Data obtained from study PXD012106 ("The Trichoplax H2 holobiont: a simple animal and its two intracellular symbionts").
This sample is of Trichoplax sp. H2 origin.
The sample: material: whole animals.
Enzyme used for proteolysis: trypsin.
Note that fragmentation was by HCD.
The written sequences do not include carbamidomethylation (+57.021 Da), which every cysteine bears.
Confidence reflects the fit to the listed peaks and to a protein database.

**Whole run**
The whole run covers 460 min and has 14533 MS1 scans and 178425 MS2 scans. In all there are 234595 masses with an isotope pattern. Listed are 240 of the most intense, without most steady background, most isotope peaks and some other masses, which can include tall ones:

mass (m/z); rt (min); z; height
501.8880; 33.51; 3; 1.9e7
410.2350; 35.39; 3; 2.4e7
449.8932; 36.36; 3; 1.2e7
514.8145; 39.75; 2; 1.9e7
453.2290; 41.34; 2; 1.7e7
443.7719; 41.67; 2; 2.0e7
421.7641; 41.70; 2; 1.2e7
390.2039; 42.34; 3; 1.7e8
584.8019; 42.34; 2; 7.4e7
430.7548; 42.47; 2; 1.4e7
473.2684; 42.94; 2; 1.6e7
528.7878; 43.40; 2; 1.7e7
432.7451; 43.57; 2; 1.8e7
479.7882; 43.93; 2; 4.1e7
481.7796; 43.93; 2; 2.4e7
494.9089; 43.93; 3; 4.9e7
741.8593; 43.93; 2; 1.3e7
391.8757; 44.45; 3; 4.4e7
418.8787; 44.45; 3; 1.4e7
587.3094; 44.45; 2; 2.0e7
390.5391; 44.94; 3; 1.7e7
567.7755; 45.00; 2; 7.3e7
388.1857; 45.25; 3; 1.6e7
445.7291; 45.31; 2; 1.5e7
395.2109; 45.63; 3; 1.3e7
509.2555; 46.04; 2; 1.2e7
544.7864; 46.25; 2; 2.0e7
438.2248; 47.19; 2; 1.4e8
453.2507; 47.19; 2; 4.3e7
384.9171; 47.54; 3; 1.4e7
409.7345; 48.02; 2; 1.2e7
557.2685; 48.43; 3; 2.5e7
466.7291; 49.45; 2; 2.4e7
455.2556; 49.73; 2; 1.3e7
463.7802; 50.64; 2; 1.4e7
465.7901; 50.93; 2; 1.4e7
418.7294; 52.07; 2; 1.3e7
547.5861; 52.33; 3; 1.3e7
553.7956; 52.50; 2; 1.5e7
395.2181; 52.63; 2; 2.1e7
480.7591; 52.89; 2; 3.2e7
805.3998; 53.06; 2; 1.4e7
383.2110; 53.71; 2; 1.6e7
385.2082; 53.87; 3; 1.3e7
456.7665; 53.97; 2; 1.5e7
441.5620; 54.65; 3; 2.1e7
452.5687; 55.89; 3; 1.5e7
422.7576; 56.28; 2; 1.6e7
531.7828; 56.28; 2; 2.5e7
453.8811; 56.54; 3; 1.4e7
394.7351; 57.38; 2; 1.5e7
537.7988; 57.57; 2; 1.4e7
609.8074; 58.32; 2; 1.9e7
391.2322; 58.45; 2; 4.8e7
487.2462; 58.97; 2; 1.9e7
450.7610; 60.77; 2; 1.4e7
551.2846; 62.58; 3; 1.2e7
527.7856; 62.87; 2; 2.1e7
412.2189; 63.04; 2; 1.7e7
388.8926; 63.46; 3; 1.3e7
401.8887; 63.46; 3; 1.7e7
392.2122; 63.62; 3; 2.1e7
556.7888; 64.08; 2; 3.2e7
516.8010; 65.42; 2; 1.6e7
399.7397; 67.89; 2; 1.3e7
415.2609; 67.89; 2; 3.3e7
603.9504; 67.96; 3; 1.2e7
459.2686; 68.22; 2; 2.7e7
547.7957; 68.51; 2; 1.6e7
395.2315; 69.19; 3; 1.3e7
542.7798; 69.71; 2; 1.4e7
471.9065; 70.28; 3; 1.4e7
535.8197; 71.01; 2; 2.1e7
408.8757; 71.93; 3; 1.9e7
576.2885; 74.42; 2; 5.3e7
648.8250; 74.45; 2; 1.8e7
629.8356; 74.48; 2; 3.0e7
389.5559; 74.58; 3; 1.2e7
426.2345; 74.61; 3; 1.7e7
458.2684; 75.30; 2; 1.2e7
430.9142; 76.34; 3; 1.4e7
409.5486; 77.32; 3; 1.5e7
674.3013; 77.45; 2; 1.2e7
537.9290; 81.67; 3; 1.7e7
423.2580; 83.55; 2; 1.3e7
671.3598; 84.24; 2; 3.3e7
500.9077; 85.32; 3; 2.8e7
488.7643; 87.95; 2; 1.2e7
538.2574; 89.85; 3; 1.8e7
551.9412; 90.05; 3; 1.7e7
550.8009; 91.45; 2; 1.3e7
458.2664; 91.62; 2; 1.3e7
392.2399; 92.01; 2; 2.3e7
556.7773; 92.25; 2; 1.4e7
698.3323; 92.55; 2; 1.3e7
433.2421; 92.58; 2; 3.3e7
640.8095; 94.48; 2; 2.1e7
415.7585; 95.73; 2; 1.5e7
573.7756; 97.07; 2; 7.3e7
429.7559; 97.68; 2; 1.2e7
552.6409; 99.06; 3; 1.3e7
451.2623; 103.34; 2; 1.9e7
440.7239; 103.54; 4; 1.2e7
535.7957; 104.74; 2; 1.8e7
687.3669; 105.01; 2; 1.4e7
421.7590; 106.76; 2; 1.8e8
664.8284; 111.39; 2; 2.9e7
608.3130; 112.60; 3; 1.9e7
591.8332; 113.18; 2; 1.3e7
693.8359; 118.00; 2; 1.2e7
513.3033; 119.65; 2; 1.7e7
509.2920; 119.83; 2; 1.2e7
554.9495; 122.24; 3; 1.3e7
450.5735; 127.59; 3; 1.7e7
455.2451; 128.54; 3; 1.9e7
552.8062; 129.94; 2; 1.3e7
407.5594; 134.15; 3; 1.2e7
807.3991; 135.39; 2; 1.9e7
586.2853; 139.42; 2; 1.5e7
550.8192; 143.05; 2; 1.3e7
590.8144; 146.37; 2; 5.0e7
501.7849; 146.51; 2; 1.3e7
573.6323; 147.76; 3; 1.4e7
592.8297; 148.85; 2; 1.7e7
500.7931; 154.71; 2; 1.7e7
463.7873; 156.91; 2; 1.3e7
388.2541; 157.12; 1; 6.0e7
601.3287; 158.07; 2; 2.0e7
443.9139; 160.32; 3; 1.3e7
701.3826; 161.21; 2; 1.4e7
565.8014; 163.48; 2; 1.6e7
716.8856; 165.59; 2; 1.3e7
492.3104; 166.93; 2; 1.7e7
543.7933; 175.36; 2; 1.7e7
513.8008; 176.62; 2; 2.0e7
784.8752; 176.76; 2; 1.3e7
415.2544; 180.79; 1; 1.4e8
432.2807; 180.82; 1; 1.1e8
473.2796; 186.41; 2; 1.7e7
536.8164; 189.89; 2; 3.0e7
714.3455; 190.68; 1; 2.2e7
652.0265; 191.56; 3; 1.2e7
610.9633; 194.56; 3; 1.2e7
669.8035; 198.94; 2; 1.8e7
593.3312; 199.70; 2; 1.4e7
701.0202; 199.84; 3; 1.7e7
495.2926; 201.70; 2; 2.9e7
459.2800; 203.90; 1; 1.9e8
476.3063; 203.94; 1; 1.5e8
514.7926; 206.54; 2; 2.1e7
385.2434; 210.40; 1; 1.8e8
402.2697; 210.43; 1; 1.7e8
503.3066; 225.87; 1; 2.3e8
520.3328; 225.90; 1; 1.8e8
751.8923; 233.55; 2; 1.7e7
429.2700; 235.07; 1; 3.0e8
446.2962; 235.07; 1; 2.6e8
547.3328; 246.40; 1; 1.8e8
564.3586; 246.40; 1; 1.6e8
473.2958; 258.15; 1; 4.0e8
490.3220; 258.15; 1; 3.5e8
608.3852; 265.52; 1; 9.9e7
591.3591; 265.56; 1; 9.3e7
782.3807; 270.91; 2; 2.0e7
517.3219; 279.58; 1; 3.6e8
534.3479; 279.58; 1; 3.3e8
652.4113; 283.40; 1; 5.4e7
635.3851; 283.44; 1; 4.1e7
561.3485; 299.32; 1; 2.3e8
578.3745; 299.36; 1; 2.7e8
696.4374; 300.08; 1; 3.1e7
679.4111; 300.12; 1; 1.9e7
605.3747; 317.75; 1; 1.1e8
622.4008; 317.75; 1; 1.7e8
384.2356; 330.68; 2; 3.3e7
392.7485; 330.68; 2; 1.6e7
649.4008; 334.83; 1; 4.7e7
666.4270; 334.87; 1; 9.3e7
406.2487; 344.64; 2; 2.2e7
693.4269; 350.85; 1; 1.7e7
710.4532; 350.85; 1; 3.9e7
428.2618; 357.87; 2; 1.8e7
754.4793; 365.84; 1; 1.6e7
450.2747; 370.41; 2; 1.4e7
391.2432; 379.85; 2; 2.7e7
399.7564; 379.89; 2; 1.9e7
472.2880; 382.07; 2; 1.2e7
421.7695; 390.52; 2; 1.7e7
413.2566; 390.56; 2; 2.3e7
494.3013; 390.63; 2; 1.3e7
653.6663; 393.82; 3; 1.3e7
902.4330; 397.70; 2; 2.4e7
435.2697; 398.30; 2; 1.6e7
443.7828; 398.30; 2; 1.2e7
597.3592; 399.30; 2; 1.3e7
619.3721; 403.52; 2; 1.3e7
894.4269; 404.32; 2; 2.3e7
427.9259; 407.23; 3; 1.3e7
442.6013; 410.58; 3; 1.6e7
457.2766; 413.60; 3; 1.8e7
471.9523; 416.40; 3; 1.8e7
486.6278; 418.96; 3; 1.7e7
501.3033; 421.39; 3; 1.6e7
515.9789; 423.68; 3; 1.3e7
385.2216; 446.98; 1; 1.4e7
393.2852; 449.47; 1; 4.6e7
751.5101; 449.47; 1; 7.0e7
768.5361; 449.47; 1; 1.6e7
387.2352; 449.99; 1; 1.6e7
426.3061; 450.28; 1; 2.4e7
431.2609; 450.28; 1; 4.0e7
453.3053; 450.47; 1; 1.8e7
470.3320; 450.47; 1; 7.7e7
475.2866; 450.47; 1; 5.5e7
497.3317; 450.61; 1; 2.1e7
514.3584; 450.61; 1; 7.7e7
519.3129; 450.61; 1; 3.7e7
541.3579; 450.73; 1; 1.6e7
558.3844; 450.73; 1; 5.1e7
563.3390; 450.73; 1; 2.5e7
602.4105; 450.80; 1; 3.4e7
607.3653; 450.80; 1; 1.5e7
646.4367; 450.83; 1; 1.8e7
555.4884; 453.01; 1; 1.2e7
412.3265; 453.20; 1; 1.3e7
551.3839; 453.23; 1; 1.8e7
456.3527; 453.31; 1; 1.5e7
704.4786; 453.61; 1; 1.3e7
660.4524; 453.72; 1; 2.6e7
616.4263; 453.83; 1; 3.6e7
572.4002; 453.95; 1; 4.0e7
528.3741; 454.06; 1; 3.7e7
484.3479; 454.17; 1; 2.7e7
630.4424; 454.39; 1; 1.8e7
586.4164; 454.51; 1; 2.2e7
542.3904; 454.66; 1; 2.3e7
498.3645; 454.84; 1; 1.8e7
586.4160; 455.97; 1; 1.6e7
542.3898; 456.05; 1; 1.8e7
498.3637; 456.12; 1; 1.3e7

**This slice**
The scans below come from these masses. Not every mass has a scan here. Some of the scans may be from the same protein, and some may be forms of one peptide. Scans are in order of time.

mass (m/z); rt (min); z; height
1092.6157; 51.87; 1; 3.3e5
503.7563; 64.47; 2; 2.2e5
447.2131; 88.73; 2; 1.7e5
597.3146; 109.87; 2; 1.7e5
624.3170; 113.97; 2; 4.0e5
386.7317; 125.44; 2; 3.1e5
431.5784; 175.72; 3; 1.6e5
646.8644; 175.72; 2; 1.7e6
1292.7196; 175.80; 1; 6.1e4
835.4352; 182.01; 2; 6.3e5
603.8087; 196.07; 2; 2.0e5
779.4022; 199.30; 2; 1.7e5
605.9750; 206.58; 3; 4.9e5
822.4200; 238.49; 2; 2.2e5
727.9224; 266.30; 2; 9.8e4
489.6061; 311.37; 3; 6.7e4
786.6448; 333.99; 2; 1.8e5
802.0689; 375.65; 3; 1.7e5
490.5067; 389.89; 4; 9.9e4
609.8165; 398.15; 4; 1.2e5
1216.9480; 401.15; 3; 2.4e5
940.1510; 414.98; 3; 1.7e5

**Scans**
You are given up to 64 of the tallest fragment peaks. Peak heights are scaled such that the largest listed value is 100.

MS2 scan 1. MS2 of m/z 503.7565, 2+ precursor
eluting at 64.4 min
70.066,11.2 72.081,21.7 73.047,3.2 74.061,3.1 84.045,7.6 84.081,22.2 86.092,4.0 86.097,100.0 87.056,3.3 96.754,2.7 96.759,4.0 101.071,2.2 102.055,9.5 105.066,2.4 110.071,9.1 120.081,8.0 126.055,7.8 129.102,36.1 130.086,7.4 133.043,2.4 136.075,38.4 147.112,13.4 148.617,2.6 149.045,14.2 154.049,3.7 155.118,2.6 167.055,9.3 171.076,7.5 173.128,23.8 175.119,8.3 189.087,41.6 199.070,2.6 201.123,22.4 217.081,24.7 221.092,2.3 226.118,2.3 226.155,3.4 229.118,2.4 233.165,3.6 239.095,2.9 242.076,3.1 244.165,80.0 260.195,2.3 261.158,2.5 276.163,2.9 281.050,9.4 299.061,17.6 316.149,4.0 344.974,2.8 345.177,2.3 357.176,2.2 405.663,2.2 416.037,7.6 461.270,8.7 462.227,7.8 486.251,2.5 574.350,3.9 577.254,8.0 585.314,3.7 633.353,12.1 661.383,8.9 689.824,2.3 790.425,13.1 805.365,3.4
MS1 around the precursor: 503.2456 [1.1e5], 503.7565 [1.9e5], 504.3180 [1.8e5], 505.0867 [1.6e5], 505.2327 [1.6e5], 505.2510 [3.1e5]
Call: SEESLSNIK
Confidence in the match: 99%
Explained peaks:
84.045  imm E-H2O
84.081  imm K-NH3
86.097  imm L/I
87.056  imm N
102.055  imm E
129.102  y1-H2O
130.086  y1-NH3
147.112  y1
189.087  a2
199.070  b2-H2O
217.081  b2
260.195  y2
461.270  y4
574.350  y5
661.383  y6
790.425  y7

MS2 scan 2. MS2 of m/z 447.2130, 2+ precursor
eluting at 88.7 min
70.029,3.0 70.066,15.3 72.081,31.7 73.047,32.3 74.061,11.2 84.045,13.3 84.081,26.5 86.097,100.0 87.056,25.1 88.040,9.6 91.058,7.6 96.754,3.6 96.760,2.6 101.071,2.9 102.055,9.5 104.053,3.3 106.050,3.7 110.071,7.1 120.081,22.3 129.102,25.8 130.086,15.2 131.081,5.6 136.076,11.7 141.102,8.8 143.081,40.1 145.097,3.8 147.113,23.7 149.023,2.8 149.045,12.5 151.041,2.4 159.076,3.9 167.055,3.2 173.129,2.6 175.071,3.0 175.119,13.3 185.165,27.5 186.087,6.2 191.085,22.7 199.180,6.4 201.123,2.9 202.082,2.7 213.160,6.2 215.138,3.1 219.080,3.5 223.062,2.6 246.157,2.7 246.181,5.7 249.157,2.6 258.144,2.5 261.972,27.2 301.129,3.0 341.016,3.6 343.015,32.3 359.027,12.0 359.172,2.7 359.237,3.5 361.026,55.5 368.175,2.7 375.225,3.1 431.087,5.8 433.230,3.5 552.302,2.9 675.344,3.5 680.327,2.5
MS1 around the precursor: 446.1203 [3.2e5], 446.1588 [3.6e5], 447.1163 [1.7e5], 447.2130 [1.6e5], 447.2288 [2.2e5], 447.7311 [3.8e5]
Call: unassigned

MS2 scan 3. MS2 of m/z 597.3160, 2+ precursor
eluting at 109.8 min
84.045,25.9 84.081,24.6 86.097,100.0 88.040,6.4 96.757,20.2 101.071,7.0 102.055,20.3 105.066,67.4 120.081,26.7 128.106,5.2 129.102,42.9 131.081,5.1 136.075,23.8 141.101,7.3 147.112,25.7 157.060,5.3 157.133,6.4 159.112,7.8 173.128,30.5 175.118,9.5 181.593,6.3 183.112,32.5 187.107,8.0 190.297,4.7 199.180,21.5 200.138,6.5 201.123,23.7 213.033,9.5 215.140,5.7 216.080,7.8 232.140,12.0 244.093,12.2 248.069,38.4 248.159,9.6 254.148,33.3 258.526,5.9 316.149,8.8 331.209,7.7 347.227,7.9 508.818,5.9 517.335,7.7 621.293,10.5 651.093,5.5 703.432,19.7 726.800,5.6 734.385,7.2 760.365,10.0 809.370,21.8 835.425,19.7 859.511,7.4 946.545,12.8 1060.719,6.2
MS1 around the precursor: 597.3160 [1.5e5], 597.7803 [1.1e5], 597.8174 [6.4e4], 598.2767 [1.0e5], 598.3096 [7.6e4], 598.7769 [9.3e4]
Call: SCSGVVSGIVTK
Confidence in the match: 99%
Explained peaks:
84.081  imm K-NH3
86.097  imm L/I
129.102  y1-H2O
147.112  y1
248.069  b2
248.159  y2
347.227  y3
517.335  y5
703.432  y7
946.545  y10

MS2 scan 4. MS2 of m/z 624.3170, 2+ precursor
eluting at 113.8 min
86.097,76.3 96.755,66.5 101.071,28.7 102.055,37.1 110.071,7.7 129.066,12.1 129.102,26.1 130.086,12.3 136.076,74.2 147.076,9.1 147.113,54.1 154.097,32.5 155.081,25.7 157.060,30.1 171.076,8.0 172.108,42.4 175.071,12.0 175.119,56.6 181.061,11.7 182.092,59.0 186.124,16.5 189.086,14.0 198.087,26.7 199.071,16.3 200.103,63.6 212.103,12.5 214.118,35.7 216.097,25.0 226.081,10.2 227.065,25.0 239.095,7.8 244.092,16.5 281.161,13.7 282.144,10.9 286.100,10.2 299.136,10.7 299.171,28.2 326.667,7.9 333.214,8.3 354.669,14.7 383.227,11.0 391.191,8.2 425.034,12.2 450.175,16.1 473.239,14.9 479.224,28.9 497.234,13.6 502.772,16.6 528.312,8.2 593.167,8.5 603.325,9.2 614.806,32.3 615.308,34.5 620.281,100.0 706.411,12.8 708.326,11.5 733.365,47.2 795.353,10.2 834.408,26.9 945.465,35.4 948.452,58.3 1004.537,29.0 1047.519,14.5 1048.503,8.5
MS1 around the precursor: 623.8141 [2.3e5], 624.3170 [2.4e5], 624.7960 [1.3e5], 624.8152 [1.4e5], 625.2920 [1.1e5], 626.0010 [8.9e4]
Call: QAVNTIGLCDR at M+1
Confidence in the match: 90%
Explained peaks:
86.097  imm L/I
101.071  a1
172.108  a2
175.119  y1
182.092  b2-H2O
186.124  int(VN-CO)
198.087  int(NT-H2O)
200.103  b2
214.118  int(VN)
216.097  int(NT)
281.161  b3-H2O
282.144  b3-NH3
299.171  b3
450.175  y3
497.234  b5-NH3
614.806  parent-H2O^2
615.308  parent-NH3^2
620.281  y5
733.365  y6
834.408  y7
948.452  y8
1047.519  y9

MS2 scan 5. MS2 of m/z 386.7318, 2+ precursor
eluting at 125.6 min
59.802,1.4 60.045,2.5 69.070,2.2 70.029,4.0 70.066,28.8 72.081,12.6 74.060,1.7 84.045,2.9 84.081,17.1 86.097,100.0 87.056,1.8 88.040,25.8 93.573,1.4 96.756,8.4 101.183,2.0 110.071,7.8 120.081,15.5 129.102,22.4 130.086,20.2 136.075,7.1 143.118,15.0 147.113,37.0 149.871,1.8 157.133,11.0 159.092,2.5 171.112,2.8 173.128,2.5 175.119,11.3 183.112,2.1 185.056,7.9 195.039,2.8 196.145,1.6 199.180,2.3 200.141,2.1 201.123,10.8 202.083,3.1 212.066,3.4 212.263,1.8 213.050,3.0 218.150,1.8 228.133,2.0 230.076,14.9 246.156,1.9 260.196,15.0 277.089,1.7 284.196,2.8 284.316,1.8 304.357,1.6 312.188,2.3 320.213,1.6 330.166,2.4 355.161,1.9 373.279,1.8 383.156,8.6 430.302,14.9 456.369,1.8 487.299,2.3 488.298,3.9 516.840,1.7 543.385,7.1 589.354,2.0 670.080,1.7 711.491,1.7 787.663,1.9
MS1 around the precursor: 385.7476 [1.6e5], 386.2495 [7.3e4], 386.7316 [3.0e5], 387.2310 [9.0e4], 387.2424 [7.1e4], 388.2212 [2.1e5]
Call: DNLGIIK
Confidence in the match: 98%
Explained peaks:
84.081  imm K-NH3
86.097  imm L/I
87.056  imm N
88.040  a1
129.102  y1-H2O
130.086  y1-NH3
143.118  int(LG-CO)
147.113  y1
171.112  int(LG)
200.141  int(NL-CO)
202.083  a2
212.066  b2-H2O
213.050  b2-NH3
228.133  int(NL)
230.076  b2
260.196  y2
284.196  int(LGI)
373.279  y3
383.156  b4-NH3
430.302  y4
543.385  y5

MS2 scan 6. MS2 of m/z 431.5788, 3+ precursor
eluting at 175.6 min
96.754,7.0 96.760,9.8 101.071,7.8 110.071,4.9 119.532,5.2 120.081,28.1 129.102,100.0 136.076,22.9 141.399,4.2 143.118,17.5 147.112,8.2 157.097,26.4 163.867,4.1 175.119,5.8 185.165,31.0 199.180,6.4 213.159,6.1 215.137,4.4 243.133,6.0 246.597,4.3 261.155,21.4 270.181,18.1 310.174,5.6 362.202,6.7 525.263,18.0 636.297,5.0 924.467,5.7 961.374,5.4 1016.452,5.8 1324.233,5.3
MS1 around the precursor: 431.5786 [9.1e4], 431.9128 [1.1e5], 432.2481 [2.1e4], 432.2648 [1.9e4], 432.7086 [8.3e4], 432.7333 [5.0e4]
Call: GVIVGLTQYTNK
Confidence in the match: 99%
Explained peaks:
101.071  imm Q
129.102  a2
136.076  imm Y
147.112  y1
157.097  b2
185.165  int(VI-CO)
213.159  int(VI)
215.137  int(LT)
261.155  y2
270.181  b3
362.202  y3
525.263  y4
636.297  y5-NH3
924.467  y8

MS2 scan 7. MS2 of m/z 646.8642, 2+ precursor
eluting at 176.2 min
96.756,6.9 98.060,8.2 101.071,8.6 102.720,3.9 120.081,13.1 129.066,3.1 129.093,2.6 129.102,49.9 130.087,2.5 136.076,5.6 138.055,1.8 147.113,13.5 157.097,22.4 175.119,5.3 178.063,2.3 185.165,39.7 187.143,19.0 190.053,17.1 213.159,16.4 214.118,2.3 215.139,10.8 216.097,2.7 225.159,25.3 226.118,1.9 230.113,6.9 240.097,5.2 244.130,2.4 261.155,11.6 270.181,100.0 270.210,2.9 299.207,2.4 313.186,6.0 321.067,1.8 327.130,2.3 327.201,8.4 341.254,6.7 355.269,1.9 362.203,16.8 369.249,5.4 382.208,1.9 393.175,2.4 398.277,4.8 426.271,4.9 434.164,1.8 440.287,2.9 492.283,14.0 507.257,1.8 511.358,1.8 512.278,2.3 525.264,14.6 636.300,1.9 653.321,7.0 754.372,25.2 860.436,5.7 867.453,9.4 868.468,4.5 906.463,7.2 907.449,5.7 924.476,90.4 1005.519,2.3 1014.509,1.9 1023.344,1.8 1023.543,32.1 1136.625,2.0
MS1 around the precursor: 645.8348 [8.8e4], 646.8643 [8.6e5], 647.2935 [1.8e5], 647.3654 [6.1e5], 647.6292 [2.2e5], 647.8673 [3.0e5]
The same neutral mass as scan 6, at another charge. Shared peaks include that scan's b2, b3, y1, y2, y3, y4 and y8.
Call: GVIVGLTQYTNK
Confidence in the match: 99%
Explained peaks:
101.071  imm Q
129.102  a2
130.087  y1-NH3
136.076  imm Y
147.113  y1
157.097  b2
185.165  int(VI-CO)
187.143  int(LT-CO)
213.159  int(VI)
215.139  int(LT)
216.097  int(TN)
230.113  int(TQ)
244.130  y2-NH3
261.155  y2
270.181  b3
341.254  a4
362.203  y3
369.249  b4
393.175  int(TQY)
398.277  a5
426.271  b5
507.257  y4-H2O
512.278  y9^2
525.264  y4
636.300  y5-NH3
653.321  y5
754.372  y6
867.453  y7
906.463  y8-H2O
907.449  y8-NH3
924.476  y8
1023.543  y9
1136.625  y10

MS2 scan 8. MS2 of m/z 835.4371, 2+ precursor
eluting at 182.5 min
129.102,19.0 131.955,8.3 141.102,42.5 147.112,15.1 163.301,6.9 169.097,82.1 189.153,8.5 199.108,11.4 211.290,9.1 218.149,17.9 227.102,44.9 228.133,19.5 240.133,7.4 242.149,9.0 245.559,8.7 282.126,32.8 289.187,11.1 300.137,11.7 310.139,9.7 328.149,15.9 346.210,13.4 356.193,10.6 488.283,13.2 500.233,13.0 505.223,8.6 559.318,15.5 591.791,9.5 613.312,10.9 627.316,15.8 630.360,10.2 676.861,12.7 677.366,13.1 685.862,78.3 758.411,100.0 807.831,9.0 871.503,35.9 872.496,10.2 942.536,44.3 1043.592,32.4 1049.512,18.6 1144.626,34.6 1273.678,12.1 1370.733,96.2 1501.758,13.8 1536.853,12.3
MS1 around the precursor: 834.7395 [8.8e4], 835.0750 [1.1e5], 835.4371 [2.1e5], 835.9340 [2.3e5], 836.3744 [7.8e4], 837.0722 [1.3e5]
Call: APMPETTALGAAAAAGAAK
Confidence in the match: 90%
Explained peaks:
129.102  y1-H2O
141.102  a2
147.112  y1
169.097  b2
199.108  int(PE-CO)
218.149  y2
227.102  int(PE)
242.149  int(ALG)
282.126  b3-H2O
289.187  y3
300.137  b3
310.139  int(PET-H2O)
328.149  int(PET)
346.210  y4
488.283  y6
500.233  int(PETTA)
559.318  y7
630.360  y8
676.861  y16-H2O^2
677.366  y16-NH3^2
685.862  y16^2
758.411  y10
871.503  y11
942.536  y12
1043.592  y13
1144.626  y14
1273.678  y15
1370.733  y16
1501.758  y17

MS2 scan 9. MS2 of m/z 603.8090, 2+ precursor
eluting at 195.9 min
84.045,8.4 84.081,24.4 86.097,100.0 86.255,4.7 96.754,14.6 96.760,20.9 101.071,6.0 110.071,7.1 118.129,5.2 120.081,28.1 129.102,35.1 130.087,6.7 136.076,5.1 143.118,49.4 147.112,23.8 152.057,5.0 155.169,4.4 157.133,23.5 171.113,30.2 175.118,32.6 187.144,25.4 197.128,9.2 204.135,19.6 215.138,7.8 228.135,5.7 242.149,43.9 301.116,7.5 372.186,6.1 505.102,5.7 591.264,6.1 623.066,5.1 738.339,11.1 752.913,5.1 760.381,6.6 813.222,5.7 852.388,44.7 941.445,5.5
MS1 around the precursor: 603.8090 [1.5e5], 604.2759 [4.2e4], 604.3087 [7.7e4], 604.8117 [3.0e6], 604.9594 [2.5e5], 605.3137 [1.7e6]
Call: GIAINFVDSDR
Confidence in the match: 99%
Explained peaks:
86.097  imm L/I
120.081  imm F
143.118  a2
171.113  b2
175.118  y1
228.135  int(IN)
242.149  b3
591.264  y5
738.339  y6
852.388  y7

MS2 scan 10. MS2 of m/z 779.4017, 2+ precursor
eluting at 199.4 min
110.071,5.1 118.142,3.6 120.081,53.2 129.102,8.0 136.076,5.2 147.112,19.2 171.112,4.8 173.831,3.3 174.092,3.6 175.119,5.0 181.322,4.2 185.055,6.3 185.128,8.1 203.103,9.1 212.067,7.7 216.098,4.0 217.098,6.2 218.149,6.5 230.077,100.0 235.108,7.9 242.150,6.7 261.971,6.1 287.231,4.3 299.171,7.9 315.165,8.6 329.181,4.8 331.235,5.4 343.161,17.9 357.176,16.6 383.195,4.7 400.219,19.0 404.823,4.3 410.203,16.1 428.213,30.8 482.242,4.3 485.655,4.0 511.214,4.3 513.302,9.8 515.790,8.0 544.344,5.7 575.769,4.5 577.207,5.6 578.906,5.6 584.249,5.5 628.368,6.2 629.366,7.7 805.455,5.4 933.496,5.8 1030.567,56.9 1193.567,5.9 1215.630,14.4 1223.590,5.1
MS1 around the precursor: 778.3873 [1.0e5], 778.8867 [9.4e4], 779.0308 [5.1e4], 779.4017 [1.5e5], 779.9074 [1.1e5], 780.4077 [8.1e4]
Call: DNIGQPQNFNVLAK
Confidence in the match: 99%
Explained peaks:
120.081  imm F
129.102  y1-H2O
147.112  y1
171.112  int(IG)
185.128  int(LA)
212.067  b2-H2O
218.149  y2
230.077  b2
299.171  int(IGQ)
315.165  a3
331.235  y3
343.161  b3
511.214  b5-NH3
515.790  y9^2
544.344  y5
805.455  y7
1030.567  y9

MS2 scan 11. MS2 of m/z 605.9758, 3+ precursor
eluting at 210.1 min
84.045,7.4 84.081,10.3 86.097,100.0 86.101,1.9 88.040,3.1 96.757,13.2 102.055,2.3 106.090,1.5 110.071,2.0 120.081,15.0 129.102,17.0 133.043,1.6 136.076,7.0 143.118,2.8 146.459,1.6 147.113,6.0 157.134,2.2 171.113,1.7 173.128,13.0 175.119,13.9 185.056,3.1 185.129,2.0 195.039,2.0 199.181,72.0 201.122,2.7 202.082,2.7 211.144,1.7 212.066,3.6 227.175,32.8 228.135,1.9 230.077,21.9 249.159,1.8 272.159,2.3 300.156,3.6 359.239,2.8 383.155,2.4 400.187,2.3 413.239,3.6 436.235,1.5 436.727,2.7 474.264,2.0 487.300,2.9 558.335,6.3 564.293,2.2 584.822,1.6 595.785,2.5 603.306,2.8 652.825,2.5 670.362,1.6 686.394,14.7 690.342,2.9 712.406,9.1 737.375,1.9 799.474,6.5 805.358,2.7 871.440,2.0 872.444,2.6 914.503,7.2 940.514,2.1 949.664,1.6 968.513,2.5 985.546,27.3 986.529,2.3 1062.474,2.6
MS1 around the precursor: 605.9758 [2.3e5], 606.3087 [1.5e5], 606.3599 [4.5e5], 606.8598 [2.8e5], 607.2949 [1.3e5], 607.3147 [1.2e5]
Call: DNLGIIKDAADSEDLAR
Confidence in the match: 99%
Explained peaks:
84.045  imm E-H2O
84.081  imm K-NH3
86.097  imm L/I
88.040  a1
102.055  imm E
175.119  y1
202.082  a2
212.066  b2-H2O
230.077  b2
300.156  int(DLA)
359.239  y3
383.155  b4-NH3
400.187  b4
474.264  y4
595.785  y11^2
603.306  y5
690.342  y6
737.375  y14^2
805.358  y7
940.514  b9
1062.474  y10

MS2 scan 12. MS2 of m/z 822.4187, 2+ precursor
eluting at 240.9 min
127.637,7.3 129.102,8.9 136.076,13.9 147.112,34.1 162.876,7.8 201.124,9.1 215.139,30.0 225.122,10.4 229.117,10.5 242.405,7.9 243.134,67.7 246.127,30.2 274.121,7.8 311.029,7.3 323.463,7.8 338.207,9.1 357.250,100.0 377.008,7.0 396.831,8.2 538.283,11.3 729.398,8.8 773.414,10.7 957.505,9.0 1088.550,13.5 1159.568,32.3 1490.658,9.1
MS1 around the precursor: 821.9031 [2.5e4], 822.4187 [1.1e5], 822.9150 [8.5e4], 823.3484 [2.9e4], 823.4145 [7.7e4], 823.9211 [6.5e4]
Call: ELLEAMNNDSGIPLK
Confidence in the match: 90%
Explained peaks:
129.102  y1-H2O
147.112  y1
215.139  a2
225.122  b2-H2O
243.134  b2
338.207  b3-H2O
357.250  y3
538.283  b5-H2O
957.505  y9
1088.550  y10
1159.568  y11

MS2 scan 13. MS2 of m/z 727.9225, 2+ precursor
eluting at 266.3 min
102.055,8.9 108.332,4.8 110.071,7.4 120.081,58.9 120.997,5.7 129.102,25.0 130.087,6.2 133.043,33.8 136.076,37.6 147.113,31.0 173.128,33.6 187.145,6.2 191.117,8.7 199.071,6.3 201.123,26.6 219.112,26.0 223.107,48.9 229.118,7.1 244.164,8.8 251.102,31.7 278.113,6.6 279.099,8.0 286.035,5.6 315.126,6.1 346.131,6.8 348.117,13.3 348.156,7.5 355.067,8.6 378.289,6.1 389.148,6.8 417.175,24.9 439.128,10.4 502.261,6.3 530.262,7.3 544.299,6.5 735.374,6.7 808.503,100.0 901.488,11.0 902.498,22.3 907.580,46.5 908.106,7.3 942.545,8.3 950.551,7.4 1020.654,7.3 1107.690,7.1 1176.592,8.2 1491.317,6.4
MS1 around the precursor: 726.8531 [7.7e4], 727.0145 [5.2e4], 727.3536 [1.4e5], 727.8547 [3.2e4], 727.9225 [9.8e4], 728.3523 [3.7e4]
Call: FAESIVPNPVIIR
Confidence in the match: 90%
Explained peaks:
102.055  imm E
120.081  imm F
191.117  a2
219.112  b2
348.156  b3
417.175  b4-H2O
530.262  b5-H2O
808.503  y7
907.580  y8
1020.654  y9
1107.690  y10

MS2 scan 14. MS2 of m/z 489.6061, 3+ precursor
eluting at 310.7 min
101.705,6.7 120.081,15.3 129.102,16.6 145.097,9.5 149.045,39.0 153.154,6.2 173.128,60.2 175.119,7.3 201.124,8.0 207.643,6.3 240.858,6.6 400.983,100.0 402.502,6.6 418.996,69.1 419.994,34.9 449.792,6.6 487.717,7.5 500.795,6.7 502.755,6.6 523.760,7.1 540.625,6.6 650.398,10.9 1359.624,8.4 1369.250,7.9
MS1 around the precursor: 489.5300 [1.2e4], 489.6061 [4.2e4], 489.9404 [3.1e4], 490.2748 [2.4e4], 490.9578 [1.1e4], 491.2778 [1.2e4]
Call: unassigned

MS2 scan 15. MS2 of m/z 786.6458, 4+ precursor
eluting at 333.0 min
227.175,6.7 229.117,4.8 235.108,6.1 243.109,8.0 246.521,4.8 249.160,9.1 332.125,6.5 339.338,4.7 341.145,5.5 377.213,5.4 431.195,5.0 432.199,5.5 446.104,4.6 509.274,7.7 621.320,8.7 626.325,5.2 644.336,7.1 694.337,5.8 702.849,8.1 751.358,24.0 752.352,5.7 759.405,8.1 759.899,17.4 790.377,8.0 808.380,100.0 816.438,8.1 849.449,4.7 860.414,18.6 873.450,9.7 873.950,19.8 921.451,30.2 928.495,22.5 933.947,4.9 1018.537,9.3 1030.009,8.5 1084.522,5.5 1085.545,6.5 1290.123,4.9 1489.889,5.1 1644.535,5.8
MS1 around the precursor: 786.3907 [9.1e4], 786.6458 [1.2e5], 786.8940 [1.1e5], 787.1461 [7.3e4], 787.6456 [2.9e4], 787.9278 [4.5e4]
Call: unidentified

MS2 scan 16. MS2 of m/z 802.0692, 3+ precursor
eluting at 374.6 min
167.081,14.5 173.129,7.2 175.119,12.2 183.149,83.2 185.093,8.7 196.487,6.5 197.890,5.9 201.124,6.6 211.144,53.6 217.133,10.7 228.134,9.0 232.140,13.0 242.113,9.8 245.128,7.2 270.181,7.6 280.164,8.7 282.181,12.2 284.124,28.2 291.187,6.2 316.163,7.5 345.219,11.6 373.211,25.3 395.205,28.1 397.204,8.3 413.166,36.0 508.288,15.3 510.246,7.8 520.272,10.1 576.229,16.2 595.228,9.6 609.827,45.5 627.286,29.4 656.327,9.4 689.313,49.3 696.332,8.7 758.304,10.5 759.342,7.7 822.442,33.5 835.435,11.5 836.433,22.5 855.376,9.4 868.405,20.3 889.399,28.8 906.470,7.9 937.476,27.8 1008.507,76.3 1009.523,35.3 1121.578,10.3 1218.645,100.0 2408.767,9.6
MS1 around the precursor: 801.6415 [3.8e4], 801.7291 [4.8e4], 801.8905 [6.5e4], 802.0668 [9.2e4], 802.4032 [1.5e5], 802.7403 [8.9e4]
Call: EAPGEEYLPSIPIADSNLLYGR
Confidence in the match: 90%
Explained peaks:
175.119  y1
232.140  y2
282.181  int(PIA)
284.124  int(PGE)
395.205  y3
413.166  int(PGEE)
508.288  y4
576.229  int(PGEEY)
595.228  b6-H2O
609.827  y11^2
689.313  int(PGEEYL)
758.304  b7-H2O
822.442  y7
889.399  b8
937.476  y8
1008.507  y9
1121.578  y10
1218.645  y11

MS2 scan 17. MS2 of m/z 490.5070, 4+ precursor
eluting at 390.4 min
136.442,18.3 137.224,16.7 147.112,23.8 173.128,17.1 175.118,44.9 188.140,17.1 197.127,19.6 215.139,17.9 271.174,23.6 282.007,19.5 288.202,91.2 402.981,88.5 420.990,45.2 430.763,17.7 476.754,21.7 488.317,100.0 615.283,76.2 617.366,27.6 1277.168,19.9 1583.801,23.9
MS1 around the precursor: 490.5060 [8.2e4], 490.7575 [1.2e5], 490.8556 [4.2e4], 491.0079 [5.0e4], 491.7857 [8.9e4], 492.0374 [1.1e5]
Call: VKEDDDLREEIESILR
Confidence in the match: 90%
Explained peaks:
175.118  y1
271.174  y2-NH3
288.202  y2
488.317  y4
615.283  b10^2

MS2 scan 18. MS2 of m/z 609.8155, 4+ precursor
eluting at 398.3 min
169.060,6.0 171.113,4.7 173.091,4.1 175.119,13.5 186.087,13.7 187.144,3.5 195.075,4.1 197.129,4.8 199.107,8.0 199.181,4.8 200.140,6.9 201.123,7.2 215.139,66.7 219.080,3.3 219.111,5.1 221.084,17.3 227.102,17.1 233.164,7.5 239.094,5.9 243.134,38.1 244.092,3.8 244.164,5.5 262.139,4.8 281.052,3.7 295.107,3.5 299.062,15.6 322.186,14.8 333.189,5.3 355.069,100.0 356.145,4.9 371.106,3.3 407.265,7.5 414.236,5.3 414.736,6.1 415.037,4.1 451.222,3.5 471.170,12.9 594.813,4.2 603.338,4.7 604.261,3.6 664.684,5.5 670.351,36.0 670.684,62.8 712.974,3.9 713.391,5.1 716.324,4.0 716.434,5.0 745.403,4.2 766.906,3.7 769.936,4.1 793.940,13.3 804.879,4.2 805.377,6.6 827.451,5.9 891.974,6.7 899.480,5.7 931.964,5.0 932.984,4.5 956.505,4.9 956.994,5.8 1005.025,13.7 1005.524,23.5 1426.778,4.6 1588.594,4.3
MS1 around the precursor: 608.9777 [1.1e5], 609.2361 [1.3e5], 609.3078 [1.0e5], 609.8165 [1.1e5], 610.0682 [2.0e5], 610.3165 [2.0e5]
Call: LEANPEEDLFKEFVRPDFLK
Confidence in the match: 90%
Explained peaks:
215.139  a2
243.134  b2
356.145  int(PEE)
407.265  y3
471.170  int(PEED)
670.351  y16^3
670.684  y16^3 M+1
713.391  y11^2
769.936  y12^2
827.451  y13^2
891.974  y14^2
956.505  y15^2
1005.025  y16^2
1005.524  y16^2 M+1

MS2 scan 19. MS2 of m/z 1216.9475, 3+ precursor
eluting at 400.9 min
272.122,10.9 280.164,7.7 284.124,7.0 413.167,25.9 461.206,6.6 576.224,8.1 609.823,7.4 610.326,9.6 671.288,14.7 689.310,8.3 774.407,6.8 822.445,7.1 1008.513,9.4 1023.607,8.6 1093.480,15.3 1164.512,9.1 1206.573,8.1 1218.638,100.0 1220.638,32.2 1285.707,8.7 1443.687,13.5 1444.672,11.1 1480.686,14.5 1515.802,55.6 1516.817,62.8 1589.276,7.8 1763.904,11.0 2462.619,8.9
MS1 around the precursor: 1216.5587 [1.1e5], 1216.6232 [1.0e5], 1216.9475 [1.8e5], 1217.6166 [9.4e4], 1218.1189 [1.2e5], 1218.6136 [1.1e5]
Call: GVDVWNLEAMKEAPGEEYLPSIPIADSNLLYGR at M+2
Confidence in the match: 60%
Explained peaks:
272.122  b3
284.124  int(PGE)
576.224  int(PGEEY)
609.823  y11^2
610.326  y11^2 M+1
689.310  int(PGEEYL)
822.445  y7
1008.513  y9
1206.573  b22-NH3^2
1218.638  y11
1443.687  b13
1515.802  y14
1516.817  y14 M+1

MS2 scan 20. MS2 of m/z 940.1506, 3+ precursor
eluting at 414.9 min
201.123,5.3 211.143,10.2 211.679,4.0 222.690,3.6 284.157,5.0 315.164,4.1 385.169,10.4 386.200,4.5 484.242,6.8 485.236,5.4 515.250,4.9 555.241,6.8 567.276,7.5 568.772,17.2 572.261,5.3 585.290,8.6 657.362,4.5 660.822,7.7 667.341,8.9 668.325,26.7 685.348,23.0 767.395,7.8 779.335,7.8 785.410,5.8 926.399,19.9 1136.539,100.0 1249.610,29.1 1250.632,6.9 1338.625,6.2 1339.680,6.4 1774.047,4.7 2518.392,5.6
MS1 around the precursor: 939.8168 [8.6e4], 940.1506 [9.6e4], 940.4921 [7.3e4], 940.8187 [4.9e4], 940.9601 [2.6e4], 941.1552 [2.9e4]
Call: LSNAEGIPTADVTSLVLPLFSCLEDR at M+1
Confidence in the match: 90%
Explained peaks:
201.123  b2
211.143  int(IP)
315.164  b3
385.169  int(PTAD)
386.200  b4
515.250  b5
555.241  b6-NH3
568.772  y9^2
572.261  b6
667.341  b7-H2O
668.325  b7-NH3
685.348  b7
779.335  y6
926.399  y7
1136.539  y9
1249.610  y10
1338.625  b14-H2O

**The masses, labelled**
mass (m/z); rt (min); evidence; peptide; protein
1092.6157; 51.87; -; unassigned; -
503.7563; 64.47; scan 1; SEESLSNIK; RNA helicase (B3RZN1)
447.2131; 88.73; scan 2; unassigned; -
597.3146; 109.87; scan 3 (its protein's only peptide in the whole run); SCSGVVSGIVTK; TOG domain-containing protein (B3RL06) (rests on one peptide)
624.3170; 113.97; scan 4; QAVNTIGLCDR at M+1; Steroid dehydrogenase (B3RWI0)
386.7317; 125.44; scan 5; DNLGIIK; Probable glycerol kinase (B3RIG4)
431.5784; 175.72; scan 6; GVIVGLTQYTNK; Probable glycerol kinase (B3RIG4)
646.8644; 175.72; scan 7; GVIVGLTQYTNK; Probable glycerol kinase (B3RIG4)
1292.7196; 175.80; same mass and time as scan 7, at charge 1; GVIVGLTQYTNK; Probable glycerol kinase (B3RIG4)
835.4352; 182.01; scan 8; APMPETTALGAAAAAGAAK; Probable glycerol kinase (B3RIG4)
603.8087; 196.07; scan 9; GIAINFVDSDR; RNA helicase (B3RZN1)
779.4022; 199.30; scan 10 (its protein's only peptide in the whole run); DNIGQPQNFNVLAK; Nuclear protein localization protein 4 homolog (B3RMF9) (rests on one peptide)
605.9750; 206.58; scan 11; DNLGIIKDAADSEDLAR; Probable glycerol kinase (B3RIG4)
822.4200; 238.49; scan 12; ELLEAMNNDSGIPLK; Probable glycerol kinase (B3RIG4)
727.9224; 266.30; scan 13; FAESIVPNPVIIR; RNA helicase (B3RZN1)
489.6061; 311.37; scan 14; unassigned; -
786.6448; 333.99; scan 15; unassigned; -
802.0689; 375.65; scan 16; EAPGEEYLPSIPIADSNLLYGR; Probable glycerol kinase (B3RIG4)
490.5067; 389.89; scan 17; VKEDDDLREEIESILR; Cilia- and flagella-associated protein 43 (B3S8W7)
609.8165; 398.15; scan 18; LEANPEEDLFKEFVRPDFLK; Cilia- and flagella-associated protein 43 (B3S8W7)
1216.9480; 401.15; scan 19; GVDVWNLEAMKEAPGEEYLPSIPIADSNLLYGR at M+2 (uncertain); Probable glycerol kinase (B3RIG4), if the peptide is right
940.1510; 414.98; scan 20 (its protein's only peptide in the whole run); LSNAEGIPTADVTSLVLPLFSCLEDR at M+1; TOG domain-containing protein (B3RL06) (rests on one peptide)

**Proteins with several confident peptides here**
- Scans 1, 9 and 13: 3 peptides of RNA helicase (TRIADDRAFT_50410, B3RZN1, Trichoplax adhaerens). These scans cover residues 209-221, 225-233 and 362-372 of its 404 residues.
- Scans 3 and 20: 2 peptides of TOG domain-containing protein (TRIADDRAFT_51833, B3RL06, Trichoplax adhaerens). These scans cover residues 87-98 and 981-1006 of its 1970 residues.
- Scans 5, 6, 7, 8, 11, 12 and 16: 6 peptides of Probable glycerol kinase (TRIADDRAFT_20207, B3RIG4, Trichoplax adhaerens). These scans cover residues 331-347, 375-386, 403-417, 446-464 and 476-497 of its 515 residues. Scan 19 may belong here too.
- Scans 17 and 18: 2 peptides of Cilia- and flagella-associated protein 43 (TRIADDRAFT_60769, B3S8W7, Trichoplax adhaerens). These scans cover residues 1114-1133 and 1398-1413 of its 1659 residues.